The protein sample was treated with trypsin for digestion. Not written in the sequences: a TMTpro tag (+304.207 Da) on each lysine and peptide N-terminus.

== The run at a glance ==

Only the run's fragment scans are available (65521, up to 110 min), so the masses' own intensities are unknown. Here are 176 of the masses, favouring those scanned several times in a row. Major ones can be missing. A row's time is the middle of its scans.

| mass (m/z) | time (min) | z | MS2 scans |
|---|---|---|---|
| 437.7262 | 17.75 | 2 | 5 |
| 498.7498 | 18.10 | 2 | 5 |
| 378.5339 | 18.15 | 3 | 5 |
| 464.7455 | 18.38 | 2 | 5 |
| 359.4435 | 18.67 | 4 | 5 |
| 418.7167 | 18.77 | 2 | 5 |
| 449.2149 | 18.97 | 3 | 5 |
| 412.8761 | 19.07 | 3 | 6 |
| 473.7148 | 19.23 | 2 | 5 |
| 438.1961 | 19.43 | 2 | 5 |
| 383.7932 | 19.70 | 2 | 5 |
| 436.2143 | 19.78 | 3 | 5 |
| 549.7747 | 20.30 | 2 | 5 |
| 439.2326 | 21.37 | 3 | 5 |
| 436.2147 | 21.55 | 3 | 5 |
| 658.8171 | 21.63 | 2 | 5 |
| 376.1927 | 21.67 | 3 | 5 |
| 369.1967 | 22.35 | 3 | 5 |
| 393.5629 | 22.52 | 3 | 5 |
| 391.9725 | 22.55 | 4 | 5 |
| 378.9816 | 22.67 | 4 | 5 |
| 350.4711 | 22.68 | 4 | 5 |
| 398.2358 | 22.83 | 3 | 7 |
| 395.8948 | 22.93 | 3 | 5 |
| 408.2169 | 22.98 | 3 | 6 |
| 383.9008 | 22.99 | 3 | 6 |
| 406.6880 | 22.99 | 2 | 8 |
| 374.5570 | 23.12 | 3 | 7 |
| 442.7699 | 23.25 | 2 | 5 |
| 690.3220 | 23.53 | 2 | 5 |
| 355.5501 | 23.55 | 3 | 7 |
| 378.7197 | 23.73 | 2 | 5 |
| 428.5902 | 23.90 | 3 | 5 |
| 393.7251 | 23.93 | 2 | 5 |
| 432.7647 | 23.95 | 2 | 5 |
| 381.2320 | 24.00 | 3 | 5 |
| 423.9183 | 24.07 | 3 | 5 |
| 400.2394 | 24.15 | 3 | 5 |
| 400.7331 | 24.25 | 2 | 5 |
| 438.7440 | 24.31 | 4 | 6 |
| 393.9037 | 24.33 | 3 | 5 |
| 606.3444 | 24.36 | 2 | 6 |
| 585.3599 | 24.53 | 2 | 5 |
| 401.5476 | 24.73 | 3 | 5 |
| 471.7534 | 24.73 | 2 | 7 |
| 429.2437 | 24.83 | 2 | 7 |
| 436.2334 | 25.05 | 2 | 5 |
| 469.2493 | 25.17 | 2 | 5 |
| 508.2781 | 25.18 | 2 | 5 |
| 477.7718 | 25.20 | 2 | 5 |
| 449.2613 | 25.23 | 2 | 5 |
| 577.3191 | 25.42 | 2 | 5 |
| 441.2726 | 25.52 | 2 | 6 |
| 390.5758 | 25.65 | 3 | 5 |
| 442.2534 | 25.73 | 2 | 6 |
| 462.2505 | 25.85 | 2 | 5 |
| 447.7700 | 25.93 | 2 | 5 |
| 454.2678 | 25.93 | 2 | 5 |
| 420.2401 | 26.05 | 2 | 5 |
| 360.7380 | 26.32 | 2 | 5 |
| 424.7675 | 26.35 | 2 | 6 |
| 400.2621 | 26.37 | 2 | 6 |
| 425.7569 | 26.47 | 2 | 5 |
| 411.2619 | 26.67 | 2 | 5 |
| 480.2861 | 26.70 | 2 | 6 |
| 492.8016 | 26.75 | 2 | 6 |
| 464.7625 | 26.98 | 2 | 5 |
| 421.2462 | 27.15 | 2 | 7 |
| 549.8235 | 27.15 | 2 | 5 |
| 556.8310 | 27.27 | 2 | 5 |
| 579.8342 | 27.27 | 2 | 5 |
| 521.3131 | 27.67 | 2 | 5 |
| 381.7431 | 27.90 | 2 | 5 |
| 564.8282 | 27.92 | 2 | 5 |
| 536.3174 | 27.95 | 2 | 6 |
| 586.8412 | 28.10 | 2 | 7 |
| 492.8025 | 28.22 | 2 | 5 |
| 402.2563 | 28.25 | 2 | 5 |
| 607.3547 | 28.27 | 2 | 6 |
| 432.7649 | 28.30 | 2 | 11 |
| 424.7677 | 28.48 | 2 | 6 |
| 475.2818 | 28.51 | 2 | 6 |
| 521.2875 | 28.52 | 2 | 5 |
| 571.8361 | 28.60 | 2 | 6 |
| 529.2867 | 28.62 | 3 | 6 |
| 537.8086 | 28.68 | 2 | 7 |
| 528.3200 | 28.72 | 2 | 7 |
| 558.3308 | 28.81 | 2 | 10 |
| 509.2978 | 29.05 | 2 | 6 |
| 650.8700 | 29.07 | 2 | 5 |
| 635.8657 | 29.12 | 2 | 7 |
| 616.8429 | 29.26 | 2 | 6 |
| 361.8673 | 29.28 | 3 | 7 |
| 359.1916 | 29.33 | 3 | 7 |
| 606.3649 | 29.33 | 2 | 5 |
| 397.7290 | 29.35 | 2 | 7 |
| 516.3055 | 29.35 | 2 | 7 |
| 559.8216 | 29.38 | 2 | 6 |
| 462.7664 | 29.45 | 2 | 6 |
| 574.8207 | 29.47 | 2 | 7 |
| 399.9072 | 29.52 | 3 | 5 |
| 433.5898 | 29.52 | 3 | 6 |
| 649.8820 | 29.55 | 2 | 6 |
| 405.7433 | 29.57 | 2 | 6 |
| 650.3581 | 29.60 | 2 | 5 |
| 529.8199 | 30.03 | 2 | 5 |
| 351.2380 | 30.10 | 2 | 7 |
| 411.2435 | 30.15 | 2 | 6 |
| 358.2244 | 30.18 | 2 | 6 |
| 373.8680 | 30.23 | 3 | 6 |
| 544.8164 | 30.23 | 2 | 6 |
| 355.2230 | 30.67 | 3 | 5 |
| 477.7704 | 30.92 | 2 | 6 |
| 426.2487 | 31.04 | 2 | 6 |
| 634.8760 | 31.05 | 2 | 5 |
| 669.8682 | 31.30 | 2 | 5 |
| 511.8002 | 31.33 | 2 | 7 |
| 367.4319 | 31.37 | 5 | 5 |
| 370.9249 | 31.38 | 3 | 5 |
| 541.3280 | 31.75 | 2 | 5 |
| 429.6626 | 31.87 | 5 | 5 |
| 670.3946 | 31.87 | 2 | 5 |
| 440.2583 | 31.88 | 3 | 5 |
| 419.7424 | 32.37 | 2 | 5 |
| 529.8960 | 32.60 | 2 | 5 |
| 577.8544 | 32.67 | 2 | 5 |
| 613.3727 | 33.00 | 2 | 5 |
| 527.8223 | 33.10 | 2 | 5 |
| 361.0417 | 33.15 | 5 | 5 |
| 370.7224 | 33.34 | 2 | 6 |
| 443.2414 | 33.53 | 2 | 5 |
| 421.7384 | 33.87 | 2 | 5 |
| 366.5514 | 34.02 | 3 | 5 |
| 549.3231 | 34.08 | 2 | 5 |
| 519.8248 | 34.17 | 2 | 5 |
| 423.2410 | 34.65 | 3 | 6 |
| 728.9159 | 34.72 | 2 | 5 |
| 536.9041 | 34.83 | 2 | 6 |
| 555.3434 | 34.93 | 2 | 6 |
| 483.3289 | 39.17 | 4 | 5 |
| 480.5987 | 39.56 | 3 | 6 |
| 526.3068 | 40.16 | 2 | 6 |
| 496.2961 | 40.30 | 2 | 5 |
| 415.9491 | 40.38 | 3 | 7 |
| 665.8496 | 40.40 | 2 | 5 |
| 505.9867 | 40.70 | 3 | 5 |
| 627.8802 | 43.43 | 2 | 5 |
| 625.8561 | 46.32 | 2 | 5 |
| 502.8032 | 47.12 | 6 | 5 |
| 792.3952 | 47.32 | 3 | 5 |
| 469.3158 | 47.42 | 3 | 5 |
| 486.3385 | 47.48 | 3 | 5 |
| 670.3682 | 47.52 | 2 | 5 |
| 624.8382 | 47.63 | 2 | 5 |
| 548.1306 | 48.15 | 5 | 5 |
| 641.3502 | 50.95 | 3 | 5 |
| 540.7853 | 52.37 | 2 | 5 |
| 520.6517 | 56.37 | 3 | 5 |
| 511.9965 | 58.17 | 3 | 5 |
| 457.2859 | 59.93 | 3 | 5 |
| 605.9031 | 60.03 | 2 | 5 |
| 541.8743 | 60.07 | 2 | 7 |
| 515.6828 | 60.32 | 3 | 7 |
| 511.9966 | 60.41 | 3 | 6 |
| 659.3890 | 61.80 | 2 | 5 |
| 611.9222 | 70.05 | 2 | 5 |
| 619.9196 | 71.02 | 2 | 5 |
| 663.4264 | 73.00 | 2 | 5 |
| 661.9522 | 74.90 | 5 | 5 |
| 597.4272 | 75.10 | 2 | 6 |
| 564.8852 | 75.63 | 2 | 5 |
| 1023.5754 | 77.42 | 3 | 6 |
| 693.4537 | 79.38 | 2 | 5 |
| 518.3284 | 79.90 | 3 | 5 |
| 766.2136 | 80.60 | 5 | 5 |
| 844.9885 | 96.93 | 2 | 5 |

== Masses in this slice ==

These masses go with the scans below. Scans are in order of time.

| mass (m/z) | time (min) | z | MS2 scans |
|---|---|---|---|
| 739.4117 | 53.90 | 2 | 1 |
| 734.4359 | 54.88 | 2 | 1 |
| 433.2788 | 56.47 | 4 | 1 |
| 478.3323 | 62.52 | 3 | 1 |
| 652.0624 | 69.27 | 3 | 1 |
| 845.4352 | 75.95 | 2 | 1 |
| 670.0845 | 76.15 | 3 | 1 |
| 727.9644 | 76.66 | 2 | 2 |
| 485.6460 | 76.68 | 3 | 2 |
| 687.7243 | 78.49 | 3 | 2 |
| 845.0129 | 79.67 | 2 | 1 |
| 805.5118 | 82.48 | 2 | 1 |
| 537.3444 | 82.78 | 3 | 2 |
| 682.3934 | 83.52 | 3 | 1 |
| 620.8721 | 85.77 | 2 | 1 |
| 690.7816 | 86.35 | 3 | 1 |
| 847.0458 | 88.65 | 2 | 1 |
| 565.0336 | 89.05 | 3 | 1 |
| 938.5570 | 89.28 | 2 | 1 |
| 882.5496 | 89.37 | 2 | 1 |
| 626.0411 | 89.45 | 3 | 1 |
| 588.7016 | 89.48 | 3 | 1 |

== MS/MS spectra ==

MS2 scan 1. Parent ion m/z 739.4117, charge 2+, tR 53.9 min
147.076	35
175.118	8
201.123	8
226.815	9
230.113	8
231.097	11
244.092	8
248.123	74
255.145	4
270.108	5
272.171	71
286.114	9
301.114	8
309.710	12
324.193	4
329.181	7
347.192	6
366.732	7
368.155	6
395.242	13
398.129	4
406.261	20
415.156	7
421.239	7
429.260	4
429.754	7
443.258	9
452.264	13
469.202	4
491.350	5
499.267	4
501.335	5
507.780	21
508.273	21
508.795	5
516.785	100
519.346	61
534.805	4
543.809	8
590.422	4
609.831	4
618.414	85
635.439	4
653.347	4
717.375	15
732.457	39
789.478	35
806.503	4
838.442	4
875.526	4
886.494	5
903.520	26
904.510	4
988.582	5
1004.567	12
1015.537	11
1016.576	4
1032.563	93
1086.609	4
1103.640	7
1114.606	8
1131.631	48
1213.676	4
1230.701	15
Identified fragments: y1 +Q (147.076), y2 +T (248.123), y3 +V (347.192), b1 +T (406.261), b2 +I (519.346), b3 +V (618.414), b4 +N (732.457), b5 +G (789.478), b6 +N (903.520), b7 +E (1032.563), b8 +V (1131.631), b9 +V (1230.701), y2-H2O (230.113), y2-NH3 (231.097), y3-H2O (329.181), b2-H2O (501.335), b6-NH3 (886.494), b7-NH3 (1015.537), b8-NH3 (1114.606), b9-NH3 (1213.676), a2 (491.350), a3 (590.422), a6 (875.526), a7 (1004.567), a8 (1103.640), internal VT (201.123), internal NE (244.092), internal NGN (286.114), internal GNE (301.114), internal NGNE (415.156)
Sequence: TIVNGNEVVTQ 0.99

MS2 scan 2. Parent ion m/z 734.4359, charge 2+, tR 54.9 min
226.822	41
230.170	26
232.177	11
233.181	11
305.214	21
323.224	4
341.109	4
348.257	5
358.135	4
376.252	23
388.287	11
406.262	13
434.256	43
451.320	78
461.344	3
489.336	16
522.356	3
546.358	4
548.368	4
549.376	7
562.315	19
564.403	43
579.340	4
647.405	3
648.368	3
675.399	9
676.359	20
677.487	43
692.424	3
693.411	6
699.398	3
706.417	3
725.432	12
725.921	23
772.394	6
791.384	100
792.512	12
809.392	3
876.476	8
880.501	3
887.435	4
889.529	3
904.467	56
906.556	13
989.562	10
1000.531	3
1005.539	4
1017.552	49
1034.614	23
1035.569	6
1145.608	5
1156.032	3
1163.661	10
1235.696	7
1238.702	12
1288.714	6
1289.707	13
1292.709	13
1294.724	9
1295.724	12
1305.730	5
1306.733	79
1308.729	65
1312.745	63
Identified fragments: y1 +K (451.320), y2 +L (564.403), y3 +L (677.487), y4 +D (792.512), y5 +N (906.556), y6 +Q (1034.614), b1 +E (434.256), b2 +Q (562.315), b3 +N (676.359), b4 +D (791.384), b5 +L (904.467), b6 +L (1017.552), y5-NH3 (889.529), b5-NH3 (887.435), b6-NH3 (1000.531), a1 (406.262), a3 (648.368), a5 (876.476), a6 (989.562), parent-H2O++ (725.432), parent-NH3++ (725.921), internal QND (358.135), whole tag (305.214)
Sequence: EQNDLLK 0.99

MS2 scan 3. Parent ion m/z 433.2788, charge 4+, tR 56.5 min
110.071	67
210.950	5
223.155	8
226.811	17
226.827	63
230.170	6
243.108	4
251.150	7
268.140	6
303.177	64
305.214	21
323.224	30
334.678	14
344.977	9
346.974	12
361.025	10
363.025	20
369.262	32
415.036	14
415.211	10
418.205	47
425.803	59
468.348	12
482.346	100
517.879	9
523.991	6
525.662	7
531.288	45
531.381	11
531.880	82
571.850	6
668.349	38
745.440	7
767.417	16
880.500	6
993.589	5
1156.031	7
Identified fragments: y3 +GAR (303.177), y4 +D (418.205), y5 +I (531.288), y6 +H (668.349), y6++ (334.678), y7 +V (767.417), y8 +L (880.500), y9 +L (993.589), b1++ +K (369.262), b2++ +L (425.803), b3++ +L (482.346), b4++ +V (531.880), internal HI-CO (223.155), internal HI (251.150), immonium H (110.071), whole tag (305.214)
Sequence: KLLVHIDGAR 0.99

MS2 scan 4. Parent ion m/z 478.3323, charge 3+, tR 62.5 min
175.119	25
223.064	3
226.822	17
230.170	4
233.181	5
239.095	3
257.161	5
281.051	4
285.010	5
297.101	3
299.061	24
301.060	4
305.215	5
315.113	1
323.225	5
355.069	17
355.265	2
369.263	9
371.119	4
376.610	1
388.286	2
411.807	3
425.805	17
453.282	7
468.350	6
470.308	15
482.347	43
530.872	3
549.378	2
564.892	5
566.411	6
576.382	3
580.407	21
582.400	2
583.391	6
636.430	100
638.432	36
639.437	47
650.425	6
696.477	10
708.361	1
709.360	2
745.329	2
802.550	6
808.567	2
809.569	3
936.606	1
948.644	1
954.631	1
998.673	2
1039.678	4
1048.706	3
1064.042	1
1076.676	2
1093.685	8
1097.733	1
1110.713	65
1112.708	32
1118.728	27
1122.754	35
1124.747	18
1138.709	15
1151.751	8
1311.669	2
Identified fragments: y1 +R (175.119), y4 +PVV (470.308), y5 +L (583.391), y6 +L (696.477), b1++ +K (369.263), b2++ +L (425.805), b3++ +L (482.347), b4++ +P (530.872), b5++ +V (580.407), y2-NH3 (257.161), y4-NH3 (453.282), whole tag (305.215)
Sequence: KLLPVVR 0.95

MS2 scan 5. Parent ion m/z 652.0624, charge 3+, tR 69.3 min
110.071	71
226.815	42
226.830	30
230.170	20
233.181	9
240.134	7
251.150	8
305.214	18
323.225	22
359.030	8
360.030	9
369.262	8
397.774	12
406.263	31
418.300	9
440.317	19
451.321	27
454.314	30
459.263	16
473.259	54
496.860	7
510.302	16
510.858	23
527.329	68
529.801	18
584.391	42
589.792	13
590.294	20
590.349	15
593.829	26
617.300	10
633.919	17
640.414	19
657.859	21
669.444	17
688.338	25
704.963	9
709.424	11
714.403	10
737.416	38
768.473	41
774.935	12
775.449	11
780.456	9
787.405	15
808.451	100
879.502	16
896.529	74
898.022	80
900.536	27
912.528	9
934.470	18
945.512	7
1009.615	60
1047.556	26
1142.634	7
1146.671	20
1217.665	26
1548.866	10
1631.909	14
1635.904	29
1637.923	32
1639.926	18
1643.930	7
Identified fragments: y6 (617.300), y7 +A (688.338), y8 +V (787.405), y9 +F (934.470), y10 +L (1047.556), y12 +GI (1217.665), b1++ +K (369.262), b2++ +G (397.774), b3++ +I (454.314), b4++ +L (510.858), b5++ +F (584.391), b6++ +V (633.919), b7++ +A (669.444), b8++ +A (704.963), y11-H2O (1142.634), whole tag (305.214)
Sequence: KGILFVAAAGNER 0.99
Another precursor seems to contribute: TPSFAHLQQIPAAIR (3+, m/z 652.04): y5 (527.329), b3 (590.349), y6 (640.414), b4 (737.416), y7 (768.473), b5 (808.451), y8 (896.529), b6 (945.512), y9 (1009.615), y10 (1146.671), y14 (1548.866)

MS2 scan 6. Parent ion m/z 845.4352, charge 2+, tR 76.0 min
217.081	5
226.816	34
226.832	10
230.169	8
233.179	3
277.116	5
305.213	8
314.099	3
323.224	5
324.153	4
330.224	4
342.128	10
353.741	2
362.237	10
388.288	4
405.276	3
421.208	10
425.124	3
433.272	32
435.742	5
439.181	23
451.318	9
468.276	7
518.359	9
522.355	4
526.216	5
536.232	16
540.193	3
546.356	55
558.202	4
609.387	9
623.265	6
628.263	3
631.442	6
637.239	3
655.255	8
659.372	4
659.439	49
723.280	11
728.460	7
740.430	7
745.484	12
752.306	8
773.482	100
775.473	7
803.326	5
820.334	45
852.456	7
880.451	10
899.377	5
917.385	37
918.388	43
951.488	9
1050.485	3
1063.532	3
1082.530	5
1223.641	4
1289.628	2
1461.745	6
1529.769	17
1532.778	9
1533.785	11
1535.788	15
Identified fragments: y6 (723.280), y7 +P (820.334), y8 +P (917.385), b1 +G (362.237), b2 +A (433.272), b3 +L (546.356), b4 +L (659.439), b5 +N (773.482), y2-H2O (277.116), y8-H2O (899.377), a2 (405.276), a3 (518.359), a4 (631.442), a5 (745.484), internal SE (217.081), internal PPE (324.153), internal PED (342.128), internal PPPE (421.208), internal PPED (439.181), internal PPEDS (526.216), internal PPPED (536.232), internal PEDSE (558.202), internal PPPEDS (623.265), internal PPEDSE (655.255), whole tag (305.213)
Sequence: GALLNPPPEDSEF 0.95

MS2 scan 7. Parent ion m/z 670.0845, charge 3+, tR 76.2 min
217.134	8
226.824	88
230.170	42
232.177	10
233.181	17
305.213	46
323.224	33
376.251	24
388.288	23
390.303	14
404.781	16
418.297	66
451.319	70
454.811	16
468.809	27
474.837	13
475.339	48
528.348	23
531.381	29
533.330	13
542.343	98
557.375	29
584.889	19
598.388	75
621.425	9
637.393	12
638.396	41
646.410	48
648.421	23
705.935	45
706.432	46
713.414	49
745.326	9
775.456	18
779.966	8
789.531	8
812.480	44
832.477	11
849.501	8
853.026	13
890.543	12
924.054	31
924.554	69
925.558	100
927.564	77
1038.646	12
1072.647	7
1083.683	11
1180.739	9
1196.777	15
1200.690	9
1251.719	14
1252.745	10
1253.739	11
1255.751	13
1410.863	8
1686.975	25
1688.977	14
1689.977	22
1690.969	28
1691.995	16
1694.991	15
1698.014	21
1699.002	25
Identified fragments: y1 +K (451.319), y2 +F (598.388), y3 +D (713.414), y4 +V (812.480), y5 +I (925.558), y6 +F (1072.647), y8 +GA (1200.690), b1 +A (376.251), b2++ +K (404.781), b4++ +GA (468.809), b5 +F (1083.683), b5++ (542.343), b6 +I (1196.777), b7++ +V (648.421), b8 +D (1410.863), b8++ (705.935), b5-H2O++ (533.330), whole tag (305.213), b8++ 13C (706.432)
Sequence: AKGAFIVDFK 0.99

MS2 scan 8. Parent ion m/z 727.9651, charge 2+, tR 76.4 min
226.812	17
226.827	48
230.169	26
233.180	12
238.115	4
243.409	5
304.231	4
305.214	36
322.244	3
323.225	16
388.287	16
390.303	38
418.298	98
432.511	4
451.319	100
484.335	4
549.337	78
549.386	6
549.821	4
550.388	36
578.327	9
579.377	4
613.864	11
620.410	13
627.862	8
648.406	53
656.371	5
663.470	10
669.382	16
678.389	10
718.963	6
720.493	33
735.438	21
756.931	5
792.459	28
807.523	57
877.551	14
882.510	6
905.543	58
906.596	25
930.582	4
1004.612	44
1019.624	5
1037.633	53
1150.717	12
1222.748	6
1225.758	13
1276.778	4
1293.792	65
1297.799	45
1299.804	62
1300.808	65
Identified fragments: y1 +K (451.319), y2 +V (550.388), y3 +L (663.470), y4 +G (720.493), y5 +S (807.523), y6 +V (906.596), y7 +M (1037.633), b1 +I (418.298), b2 +M (549.337), b3 +V (648.406), b4 +S (735.438), b5 +G (792.459), b6 +L (905.543), b7 +V (1004.612), y7-H2O (1019.624), a1 (390.303), a3 (620.410), a6 (877.551), parent-H2O++ (718.963), whole tag (305.214)
Sequence: IMVSGLVK 0.99

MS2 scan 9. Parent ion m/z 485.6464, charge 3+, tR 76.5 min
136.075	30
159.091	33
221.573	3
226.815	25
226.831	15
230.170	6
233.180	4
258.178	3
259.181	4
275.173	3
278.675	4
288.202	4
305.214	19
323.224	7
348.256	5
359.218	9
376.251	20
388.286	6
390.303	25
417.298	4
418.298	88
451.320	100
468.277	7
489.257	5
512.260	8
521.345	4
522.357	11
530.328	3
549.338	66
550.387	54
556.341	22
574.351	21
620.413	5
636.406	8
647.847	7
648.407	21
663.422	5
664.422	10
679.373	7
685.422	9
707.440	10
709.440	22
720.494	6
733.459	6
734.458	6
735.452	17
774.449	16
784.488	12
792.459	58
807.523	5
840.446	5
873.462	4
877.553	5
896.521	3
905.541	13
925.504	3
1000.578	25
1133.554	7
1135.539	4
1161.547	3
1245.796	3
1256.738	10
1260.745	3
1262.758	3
Same neutral mass as scan 8, in a different charge state and at about the same time. The peaks in common include that scan's b2, b3, b5, b6, y1, y2, y4 and y5.
Identified fragments: y1 +K (451.320), y2 +V (550.387), y4 +GL (720.494), y5 +S (807.523), b1 +I (418.298), b2 +M (549.338), b3 +V (648.407), b5 +SG (792.459), b6 +L (905.541), b5-H2O (774.449), a1 (390.303), a2 (521.345), a3 (620.413), a6 (877.553), whole tag (305.214)
Sequence: IMVSGLVK 0.99

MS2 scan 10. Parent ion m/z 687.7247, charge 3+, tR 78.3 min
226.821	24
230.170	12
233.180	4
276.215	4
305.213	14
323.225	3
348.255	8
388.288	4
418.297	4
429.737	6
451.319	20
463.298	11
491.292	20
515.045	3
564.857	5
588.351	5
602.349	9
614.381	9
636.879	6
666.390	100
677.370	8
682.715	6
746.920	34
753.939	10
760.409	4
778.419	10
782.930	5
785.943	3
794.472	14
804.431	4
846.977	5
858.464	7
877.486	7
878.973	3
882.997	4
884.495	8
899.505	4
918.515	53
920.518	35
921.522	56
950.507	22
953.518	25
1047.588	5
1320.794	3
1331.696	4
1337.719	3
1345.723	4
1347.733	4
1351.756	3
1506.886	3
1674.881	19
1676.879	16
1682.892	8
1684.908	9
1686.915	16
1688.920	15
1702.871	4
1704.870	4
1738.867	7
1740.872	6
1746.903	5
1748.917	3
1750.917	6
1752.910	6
Identified fragments: y1 +K (451.319), y2 +Y (614.381), y4 +PM(ox) (858.464), y4++ (429.737), y10++ (785.943), b1 +W (491.292), b2 +W (677.370), b3 +T (778.419), b4 +V (877.486), b6 +GI (1047.588), b7++ +R (602.349), y4-CH4SO (794.472), y9-CH4SO (1320.794), y10-CH4SO++ (753.939), b3-H2O (760.409), a1 (463.298), parent-CH4SO+++ (666.390), whole tag (305.213)
Sequence: WWTVGIRPM(ox)YK 0.99

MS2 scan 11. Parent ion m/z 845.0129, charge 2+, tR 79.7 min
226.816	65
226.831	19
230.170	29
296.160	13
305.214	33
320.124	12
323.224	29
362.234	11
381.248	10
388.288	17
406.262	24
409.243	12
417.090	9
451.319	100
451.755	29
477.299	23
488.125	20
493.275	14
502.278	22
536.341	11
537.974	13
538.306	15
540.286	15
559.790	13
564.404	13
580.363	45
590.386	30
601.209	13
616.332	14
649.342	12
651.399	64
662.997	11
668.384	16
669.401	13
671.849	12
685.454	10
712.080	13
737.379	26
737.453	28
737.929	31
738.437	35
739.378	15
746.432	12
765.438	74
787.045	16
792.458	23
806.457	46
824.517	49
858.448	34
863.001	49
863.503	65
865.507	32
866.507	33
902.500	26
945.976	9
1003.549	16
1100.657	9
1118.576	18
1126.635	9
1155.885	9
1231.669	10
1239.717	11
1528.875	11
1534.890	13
Identified fragments: y1 +K (451.319), y2 +I (564.404), y4 +PY (824.517), b1 +T (406.262), b2 +A (477.299), b3 +L (590.386), b4 +F (737.453), b5 +Q (865.507), whole tag (305.214), b5 13C (866.507)
Sequence: TALFQPYIK 0.99

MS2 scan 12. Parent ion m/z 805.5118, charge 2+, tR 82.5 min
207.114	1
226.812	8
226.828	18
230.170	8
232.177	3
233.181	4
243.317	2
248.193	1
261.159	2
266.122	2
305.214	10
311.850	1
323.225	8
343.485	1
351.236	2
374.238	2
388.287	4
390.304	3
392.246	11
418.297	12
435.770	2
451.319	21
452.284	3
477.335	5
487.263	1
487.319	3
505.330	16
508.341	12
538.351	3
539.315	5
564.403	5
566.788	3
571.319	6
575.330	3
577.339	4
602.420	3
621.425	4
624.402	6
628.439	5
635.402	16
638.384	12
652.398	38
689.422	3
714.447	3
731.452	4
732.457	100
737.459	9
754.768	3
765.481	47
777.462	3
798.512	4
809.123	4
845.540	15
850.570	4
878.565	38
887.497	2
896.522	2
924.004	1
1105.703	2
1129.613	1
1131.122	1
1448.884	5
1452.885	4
Identified fragments: y1 +K (451.319), y2 +S (538.351), y3 +P (635.402), y4 +P (732.457), y5 +L (845.540), b1 +S (392.246), b2 +I (505.330), b3 +F (652.398), b4 +I (765.481), b5 +L (878.565), y4-H2O (714.447), b2-H2O (487.319), a2 (477.335), a3 (624.402), a5 (850.570), internal IF (261.159), whole tag (305.214)
Sequence: SIFILPPSK 0.99

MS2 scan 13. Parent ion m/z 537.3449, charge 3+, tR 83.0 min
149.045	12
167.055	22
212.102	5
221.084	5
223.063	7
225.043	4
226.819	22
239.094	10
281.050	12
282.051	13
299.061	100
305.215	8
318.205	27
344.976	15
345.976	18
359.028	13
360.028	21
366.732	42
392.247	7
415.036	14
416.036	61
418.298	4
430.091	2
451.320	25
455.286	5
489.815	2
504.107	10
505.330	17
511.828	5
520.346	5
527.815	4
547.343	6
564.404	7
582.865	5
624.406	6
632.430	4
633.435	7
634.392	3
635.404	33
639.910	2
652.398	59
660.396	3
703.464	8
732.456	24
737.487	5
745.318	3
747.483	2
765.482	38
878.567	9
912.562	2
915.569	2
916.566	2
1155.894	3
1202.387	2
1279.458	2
Same neutral mass as scan 12, in a different charge state. Recurring here: that scan's b1, b2, b3, b4, b5, y1, y3 and y4.
Identified fragments: y1 +K (451.320), y3 +PS (635.404), y3++ (318.205), y4 +P (732.456), y4++ (366.732), b1 +S (392.247), b2 +I (505.330), b3 +F (652.398), b4 +I (765.482), b5 +L (878.567), y2-H2O (520.346), b3-H2O (634.392), a3 (624.406), a4 (737.487), whole tag (305.215)
Sequence: SIFILPPSK 0.99

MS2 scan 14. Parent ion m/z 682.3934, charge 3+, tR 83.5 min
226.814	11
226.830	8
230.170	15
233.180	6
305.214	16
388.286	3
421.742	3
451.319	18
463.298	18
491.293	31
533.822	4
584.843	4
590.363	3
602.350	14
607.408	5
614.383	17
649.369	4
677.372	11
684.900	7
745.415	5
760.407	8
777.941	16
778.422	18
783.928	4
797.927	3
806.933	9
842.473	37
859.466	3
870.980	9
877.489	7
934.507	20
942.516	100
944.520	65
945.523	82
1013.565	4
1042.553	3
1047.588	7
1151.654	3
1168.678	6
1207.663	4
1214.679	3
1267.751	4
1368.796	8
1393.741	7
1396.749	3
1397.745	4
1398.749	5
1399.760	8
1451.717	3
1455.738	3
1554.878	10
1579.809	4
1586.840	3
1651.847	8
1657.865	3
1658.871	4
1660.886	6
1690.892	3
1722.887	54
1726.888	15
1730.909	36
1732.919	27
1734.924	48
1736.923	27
Against scan 10, this peptide measures about 15.99 Da lighter. The peaks in common include that scan's b1, b2, b3, b4, b6, b7++, y1 and y2. Moved by the same mass, divided by the ion's charge: scan 10's y4 to 842.473, y4++ to 421.742, y10++ to 777.941.
Identified fragments: y1 +K (451.319), y2 +Y (614.383), y3 +M (745.415), y4 +P (842.473), y4++ (421.742), y7 +GIR (1168.678), y7++ (584.843), y8 +V (1267.751), y9 +T (1368.796), y9++ (684.900), y10 +W (1554.878), y10++ (777.941), b1 +W (491.293), b2 +W (677.372), b3 +T (778.422), b4 +V (877.489), b5 +G (934.507), b6 +I (1047.588), b7++ +R (602.350), b10++ +PMY (797.927), y7-NH3 (1151.654), b3-H2O (760.407), a1 (463.298), whole tag (305.214)
Sequence: WWTVGIRPMYK 0.99

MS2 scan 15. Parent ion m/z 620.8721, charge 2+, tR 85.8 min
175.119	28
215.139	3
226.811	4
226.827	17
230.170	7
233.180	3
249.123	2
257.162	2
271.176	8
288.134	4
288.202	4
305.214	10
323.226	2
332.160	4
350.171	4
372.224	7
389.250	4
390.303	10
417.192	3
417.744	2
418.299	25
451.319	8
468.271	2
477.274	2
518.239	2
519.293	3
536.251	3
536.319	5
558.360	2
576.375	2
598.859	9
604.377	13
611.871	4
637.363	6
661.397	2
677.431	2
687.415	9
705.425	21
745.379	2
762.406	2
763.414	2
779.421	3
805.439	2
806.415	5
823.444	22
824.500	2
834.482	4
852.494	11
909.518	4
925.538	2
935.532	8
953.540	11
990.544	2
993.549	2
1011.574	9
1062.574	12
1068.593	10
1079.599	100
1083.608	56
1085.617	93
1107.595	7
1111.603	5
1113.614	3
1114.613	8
Identified fragments: y1 +R (175.119), y2 +L (288.202), y3 +T (389.250), y4 +F (536.319), y5 +T (637.363), y6 +W (823.444), b1 +I (418.299), b2 +W (604.377), b3 +T (705.425), b4 +F (852.494), b5 +T (953.540), y2-NH3 (271.176), y3-NH3 (372.224), y4-NH3 (519.293), y6-H2O (805.439), y6-NH3 (806.415), b3-H2O (687.415), b4-H2O (834.482), b5-H2O (935.532), a1 (390.303), a3 (677.431), a4 (824.500), parent-H2O++ (611.871), internal TFT-H2O (332.160), internal TFT (350.171), internal WTFT (536.251), whole tag (305.214)
Sequence: IWTFTLR 0.99

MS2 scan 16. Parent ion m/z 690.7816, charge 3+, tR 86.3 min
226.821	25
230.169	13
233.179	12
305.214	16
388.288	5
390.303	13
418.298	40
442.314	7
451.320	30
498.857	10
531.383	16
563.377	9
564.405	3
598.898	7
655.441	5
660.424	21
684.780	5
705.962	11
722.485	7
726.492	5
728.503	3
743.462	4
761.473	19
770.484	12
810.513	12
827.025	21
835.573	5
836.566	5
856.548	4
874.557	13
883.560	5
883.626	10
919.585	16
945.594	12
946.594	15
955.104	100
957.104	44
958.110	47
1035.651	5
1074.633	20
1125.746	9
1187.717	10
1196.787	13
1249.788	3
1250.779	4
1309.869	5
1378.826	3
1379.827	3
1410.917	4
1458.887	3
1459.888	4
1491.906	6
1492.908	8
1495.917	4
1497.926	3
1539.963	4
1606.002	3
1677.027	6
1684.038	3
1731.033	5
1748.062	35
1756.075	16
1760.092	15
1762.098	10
Identified fragments: y1 +K (451.320), y2 +K (883.626), y2++ (442.314), y3++ +I (498.857), y4 +E (1125.746), y4++ (563.377), y5 +A (1196.787), y5++ (598.898), y6 +L (1309.869), y6++ (655.441), y7 +T (1410.917), y7++ (705.962), y8 +E (1539.963), y8++ (770.484), y9++ +L (827.025), b1 +I (418.298), b2 +L (531.383), b3 +E (660.424), b4 +T (761.473), b5 +L (874.557), b6 +A (945.594), b7 +E (1074.633), b8 +I (1187.717), b9++ +K (810.513), b4-H2O (743.462), b5-H2O (856.548), a1 (390.303), parent-H2O+++ (684.780), whole tag (305.214)
Sequence: ILETLAEIKK 0.99

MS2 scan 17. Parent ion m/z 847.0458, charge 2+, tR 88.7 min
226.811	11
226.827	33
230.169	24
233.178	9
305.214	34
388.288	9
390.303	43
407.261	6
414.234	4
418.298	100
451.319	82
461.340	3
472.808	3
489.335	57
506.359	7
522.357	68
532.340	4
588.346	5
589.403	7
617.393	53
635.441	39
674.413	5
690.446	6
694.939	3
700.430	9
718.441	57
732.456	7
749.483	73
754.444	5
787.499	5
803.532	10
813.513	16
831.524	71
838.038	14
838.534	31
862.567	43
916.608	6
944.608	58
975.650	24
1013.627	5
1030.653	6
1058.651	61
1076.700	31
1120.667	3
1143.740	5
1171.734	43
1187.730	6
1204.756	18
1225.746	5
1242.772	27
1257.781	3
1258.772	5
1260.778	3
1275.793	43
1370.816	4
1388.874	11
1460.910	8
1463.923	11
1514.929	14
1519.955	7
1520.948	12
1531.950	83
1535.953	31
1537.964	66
Identified fragments: y1 +K (451.319), y2 +A (522.357), y3 +L (635.441), y4 +N (749.483), y5 +L (862.567), y6 +L (975.650), y7 +T (1076.700), y8 +Q (1204.756), y9 +A (1275.793), b1 +I (418.298), b2 +A (489.335), b3 +Q (617.393), b4 +T (718.441), b5 +L (831.524), b6 +L (944.608), b7 +N (1058.651), b8 +L (1171.734), b9 +A (1242.772), y4-NH3 (732.456), y8-NH3 (1187.730), y9-H2O (1257.781), y9-NH3 (1258.772), b4-H2O (700.430), b5-H2O (813.513), b9-NH3 (1225.746), a1 (390.303), a2 (461.340), a3 (589.403), a4 (690.446), a5 (803.532), a6 (916.608), a7 (1030.653), a8 (1143.740), parent-H2O++ (838.038), parent-NH3++ (838.534), internal AQTL (414.234), whole tag (305.214)
Sequence: IAQTLLNLAK 0.99

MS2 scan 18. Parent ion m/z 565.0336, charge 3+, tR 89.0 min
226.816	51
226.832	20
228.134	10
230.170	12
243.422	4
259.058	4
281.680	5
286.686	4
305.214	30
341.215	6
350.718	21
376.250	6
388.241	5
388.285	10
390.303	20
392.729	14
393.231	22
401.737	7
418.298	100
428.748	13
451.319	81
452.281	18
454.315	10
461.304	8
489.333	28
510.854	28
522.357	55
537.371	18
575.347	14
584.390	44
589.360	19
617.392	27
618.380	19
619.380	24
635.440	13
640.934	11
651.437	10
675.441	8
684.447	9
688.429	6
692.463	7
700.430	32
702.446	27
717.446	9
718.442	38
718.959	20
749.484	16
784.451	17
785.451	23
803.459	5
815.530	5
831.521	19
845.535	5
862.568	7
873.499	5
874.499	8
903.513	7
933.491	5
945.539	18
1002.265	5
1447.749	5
The same neutral mass as scan 17, in a different charge state and at about the same time. The peaks in common include that scan's b3, b4, b5, y1, y2, y3, y4 and y5.
Identified fragments: y1 +K (451.319), y2 +A (522.357), y3 +L (635.440), y4 +N (749.484), y5 +L (862.568), b1 +I (418.298), b2 +A (489.333), b3 +Q (617.392), b4 +T (718.442), b5 +L (831.521), y5-NH3 (845.535), b4-H2O (700.430), a1 (390.303), internal LN (228.134), internal LLN (341.215), whole tag (305.214)
Sequence: IAQTLLNLAK 0.99

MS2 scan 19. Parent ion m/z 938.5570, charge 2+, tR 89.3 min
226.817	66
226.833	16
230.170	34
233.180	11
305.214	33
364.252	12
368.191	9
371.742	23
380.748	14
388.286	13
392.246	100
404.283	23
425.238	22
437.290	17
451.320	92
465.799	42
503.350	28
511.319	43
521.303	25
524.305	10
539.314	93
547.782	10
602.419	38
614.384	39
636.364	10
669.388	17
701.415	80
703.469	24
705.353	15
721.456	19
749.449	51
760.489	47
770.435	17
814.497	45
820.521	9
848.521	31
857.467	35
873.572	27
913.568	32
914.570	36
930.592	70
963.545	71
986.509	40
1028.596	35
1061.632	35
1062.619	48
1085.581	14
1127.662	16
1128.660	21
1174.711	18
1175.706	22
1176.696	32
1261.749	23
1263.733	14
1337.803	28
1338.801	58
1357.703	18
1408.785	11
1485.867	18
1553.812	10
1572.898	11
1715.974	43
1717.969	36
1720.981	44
Identified fragments: y1 +K (451.320), y2 +Y (614.384), y3 +S (701.415), y4 +L (814.497), y5 +V (913.568), y6 +D (1028.596), y7 +V (1127.662), y9 +PI (1337.803), b1 +S (392.246), b2 +F (539.314), b3 +P (636.364), b4 +I (749.449), b5 +V (848.521), b6 +D (963.545), b7 +V (1062.619), b8 +L (1175.706), b2-H2O (521.303), a1 (364.252), a2 (511.319), a4 (721.456), a5 (820.521), internal PIVD (425.238), internal PIVDV (524.305), whole tag (305.214), y5 13C (914.570), y7 13C (1128.660)
Sequence: SFPIVDVLSYK 0.99

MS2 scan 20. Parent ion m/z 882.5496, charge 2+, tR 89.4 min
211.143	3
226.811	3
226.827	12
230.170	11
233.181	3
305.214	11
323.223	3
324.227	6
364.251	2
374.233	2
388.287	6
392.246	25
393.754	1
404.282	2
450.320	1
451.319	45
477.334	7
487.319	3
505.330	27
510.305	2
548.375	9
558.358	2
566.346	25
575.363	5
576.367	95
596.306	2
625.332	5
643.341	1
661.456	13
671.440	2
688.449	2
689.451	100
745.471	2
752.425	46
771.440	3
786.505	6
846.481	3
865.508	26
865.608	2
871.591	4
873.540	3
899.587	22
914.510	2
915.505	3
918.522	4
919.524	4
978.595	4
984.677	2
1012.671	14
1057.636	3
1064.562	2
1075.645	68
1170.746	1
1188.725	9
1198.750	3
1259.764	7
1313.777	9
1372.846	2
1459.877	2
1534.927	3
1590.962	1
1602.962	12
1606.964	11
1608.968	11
Identified fragments: y1 +K (451.319), y2 +D (566.346), y3 +W (752.425), y4 +I (865.508), y5 +I (978.595), y6 +P (1075.645), y7 +L (1188.725), y8 +A (1259.764), y9 +L (1372.846), b1 +S (392.246), b2 +L (505.330), b3 +A (576.367), b4 +L (689.451), b5 +P (786.505), b6 +I (899.587), b7 +I (1012.671), b8 +W (1198.750), b9 +D (1313.777), y6-H2O (1057.636), b2-H2O (487.319), b3-H2O (558.358), b4-H2O (671.440), a1 (364.251), a2 (477.334), a3 (548.375), a4 (661.456), a6 (871.591), a7 (984.677), parent-H2O++ (873.540), internal LP (211.143), internal LPI (324.227), internal PIIW (510.305), internal PIIWD (625.332), whole tag (305.214)
Sequence: SLALPIIWDK 0.99

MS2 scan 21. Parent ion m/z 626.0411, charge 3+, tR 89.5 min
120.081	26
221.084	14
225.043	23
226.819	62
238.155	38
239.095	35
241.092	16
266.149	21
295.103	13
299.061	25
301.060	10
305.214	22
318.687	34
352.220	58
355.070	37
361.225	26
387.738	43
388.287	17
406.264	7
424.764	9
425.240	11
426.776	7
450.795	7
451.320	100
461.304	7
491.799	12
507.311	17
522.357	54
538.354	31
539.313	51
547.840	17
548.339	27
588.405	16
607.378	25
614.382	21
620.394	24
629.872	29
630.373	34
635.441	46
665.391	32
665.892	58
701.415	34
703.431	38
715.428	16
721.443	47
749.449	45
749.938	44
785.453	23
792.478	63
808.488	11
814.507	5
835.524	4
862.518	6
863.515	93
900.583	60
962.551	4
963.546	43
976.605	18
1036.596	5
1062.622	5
Same neutral mass as scan 19, at another charge and at about the same time. Recurring here: scan 19's b2, b4, b6, b7, y1, y2, y3 and y4.
Identified fragments: y1 +K (451.320), y2 +Y (614.382), y3 +S (701.415), y4 +L (814.507), b2 +SF (539.313), b4 +PI (749.449), b6 +VD (963.546), b7 +V (1062.622), immonium F (120.081), whole tag (305.214)
Sequence: SFPIVDVLSYK 0.99

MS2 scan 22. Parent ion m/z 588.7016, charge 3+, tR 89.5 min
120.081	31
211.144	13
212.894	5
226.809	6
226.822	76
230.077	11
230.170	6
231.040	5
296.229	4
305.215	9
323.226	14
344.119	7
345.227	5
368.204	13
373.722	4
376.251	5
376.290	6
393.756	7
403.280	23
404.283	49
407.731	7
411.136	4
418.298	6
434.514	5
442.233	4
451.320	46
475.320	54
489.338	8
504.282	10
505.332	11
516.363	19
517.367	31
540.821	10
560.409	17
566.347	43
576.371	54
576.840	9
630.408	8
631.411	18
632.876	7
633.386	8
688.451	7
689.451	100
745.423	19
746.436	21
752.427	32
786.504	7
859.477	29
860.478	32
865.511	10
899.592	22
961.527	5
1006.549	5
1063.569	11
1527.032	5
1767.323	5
Same neutral mass as scan 20, at another charge and at about the same time. The peaks in common include scan 20's b3, b4, b5, b6, y1, y2, y3 and y4.
Identified fragments: y1 +K (451.320), y2 +D (566.347), y3 +W (752.427), y4 +I (865.511), b2 +SL (505.332), b3 +A (576.371), b4 +L (689.451), b5 +P (786.504), b6 +I (899.592), y3-NH3++ (368.204), whole tag (305.215)
Sequence: SLALPIIWDK 0.98

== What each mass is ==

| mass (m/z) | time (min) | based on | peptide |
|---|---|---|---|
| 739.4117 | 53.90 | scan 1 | TIVNGNEVVTQ |
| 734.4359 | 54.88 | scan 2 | EQNDLLK |
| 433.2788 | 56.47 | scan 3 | KLLVHIDGAR |
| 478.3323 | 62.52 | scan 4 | KLLPVVR |
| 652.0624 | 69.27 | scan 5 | KGILFVAAAGNER |
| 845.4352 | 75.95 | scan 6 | GALLNPPPEDSEF |
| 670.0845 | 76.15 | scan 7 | AKGAFIVDFK |
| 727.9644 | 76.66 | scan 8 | IMVSGLVK |
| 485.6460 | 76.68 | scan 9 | IMVSGLVK |
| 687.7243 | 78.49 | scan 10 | WWTVGIRPM(ox)YK |
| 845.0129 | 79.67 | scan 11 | TALFQPYIK |
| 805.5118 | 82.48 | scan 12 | SIFILPPSK |
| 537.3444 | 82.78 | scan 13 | SIFILPPSK |
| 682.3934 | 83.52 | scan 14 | WWTVGIRPMYK |
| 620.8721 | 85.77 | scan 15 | IWTFTLR |
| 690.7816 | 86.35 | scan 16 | ILETLAEIKK |
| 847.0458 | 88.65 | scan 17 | IAQTLLNLAK |
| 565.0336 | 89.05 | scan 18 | IAQTLLNLAK |
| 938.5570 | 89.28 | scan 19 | SFPIVDVLSYK |
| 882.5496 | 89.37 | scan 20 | SLALPIIWDK |
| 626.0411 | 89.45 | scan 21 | SFPIVDVLSYK |
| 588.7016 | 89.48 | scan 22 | SLALPIIWDK |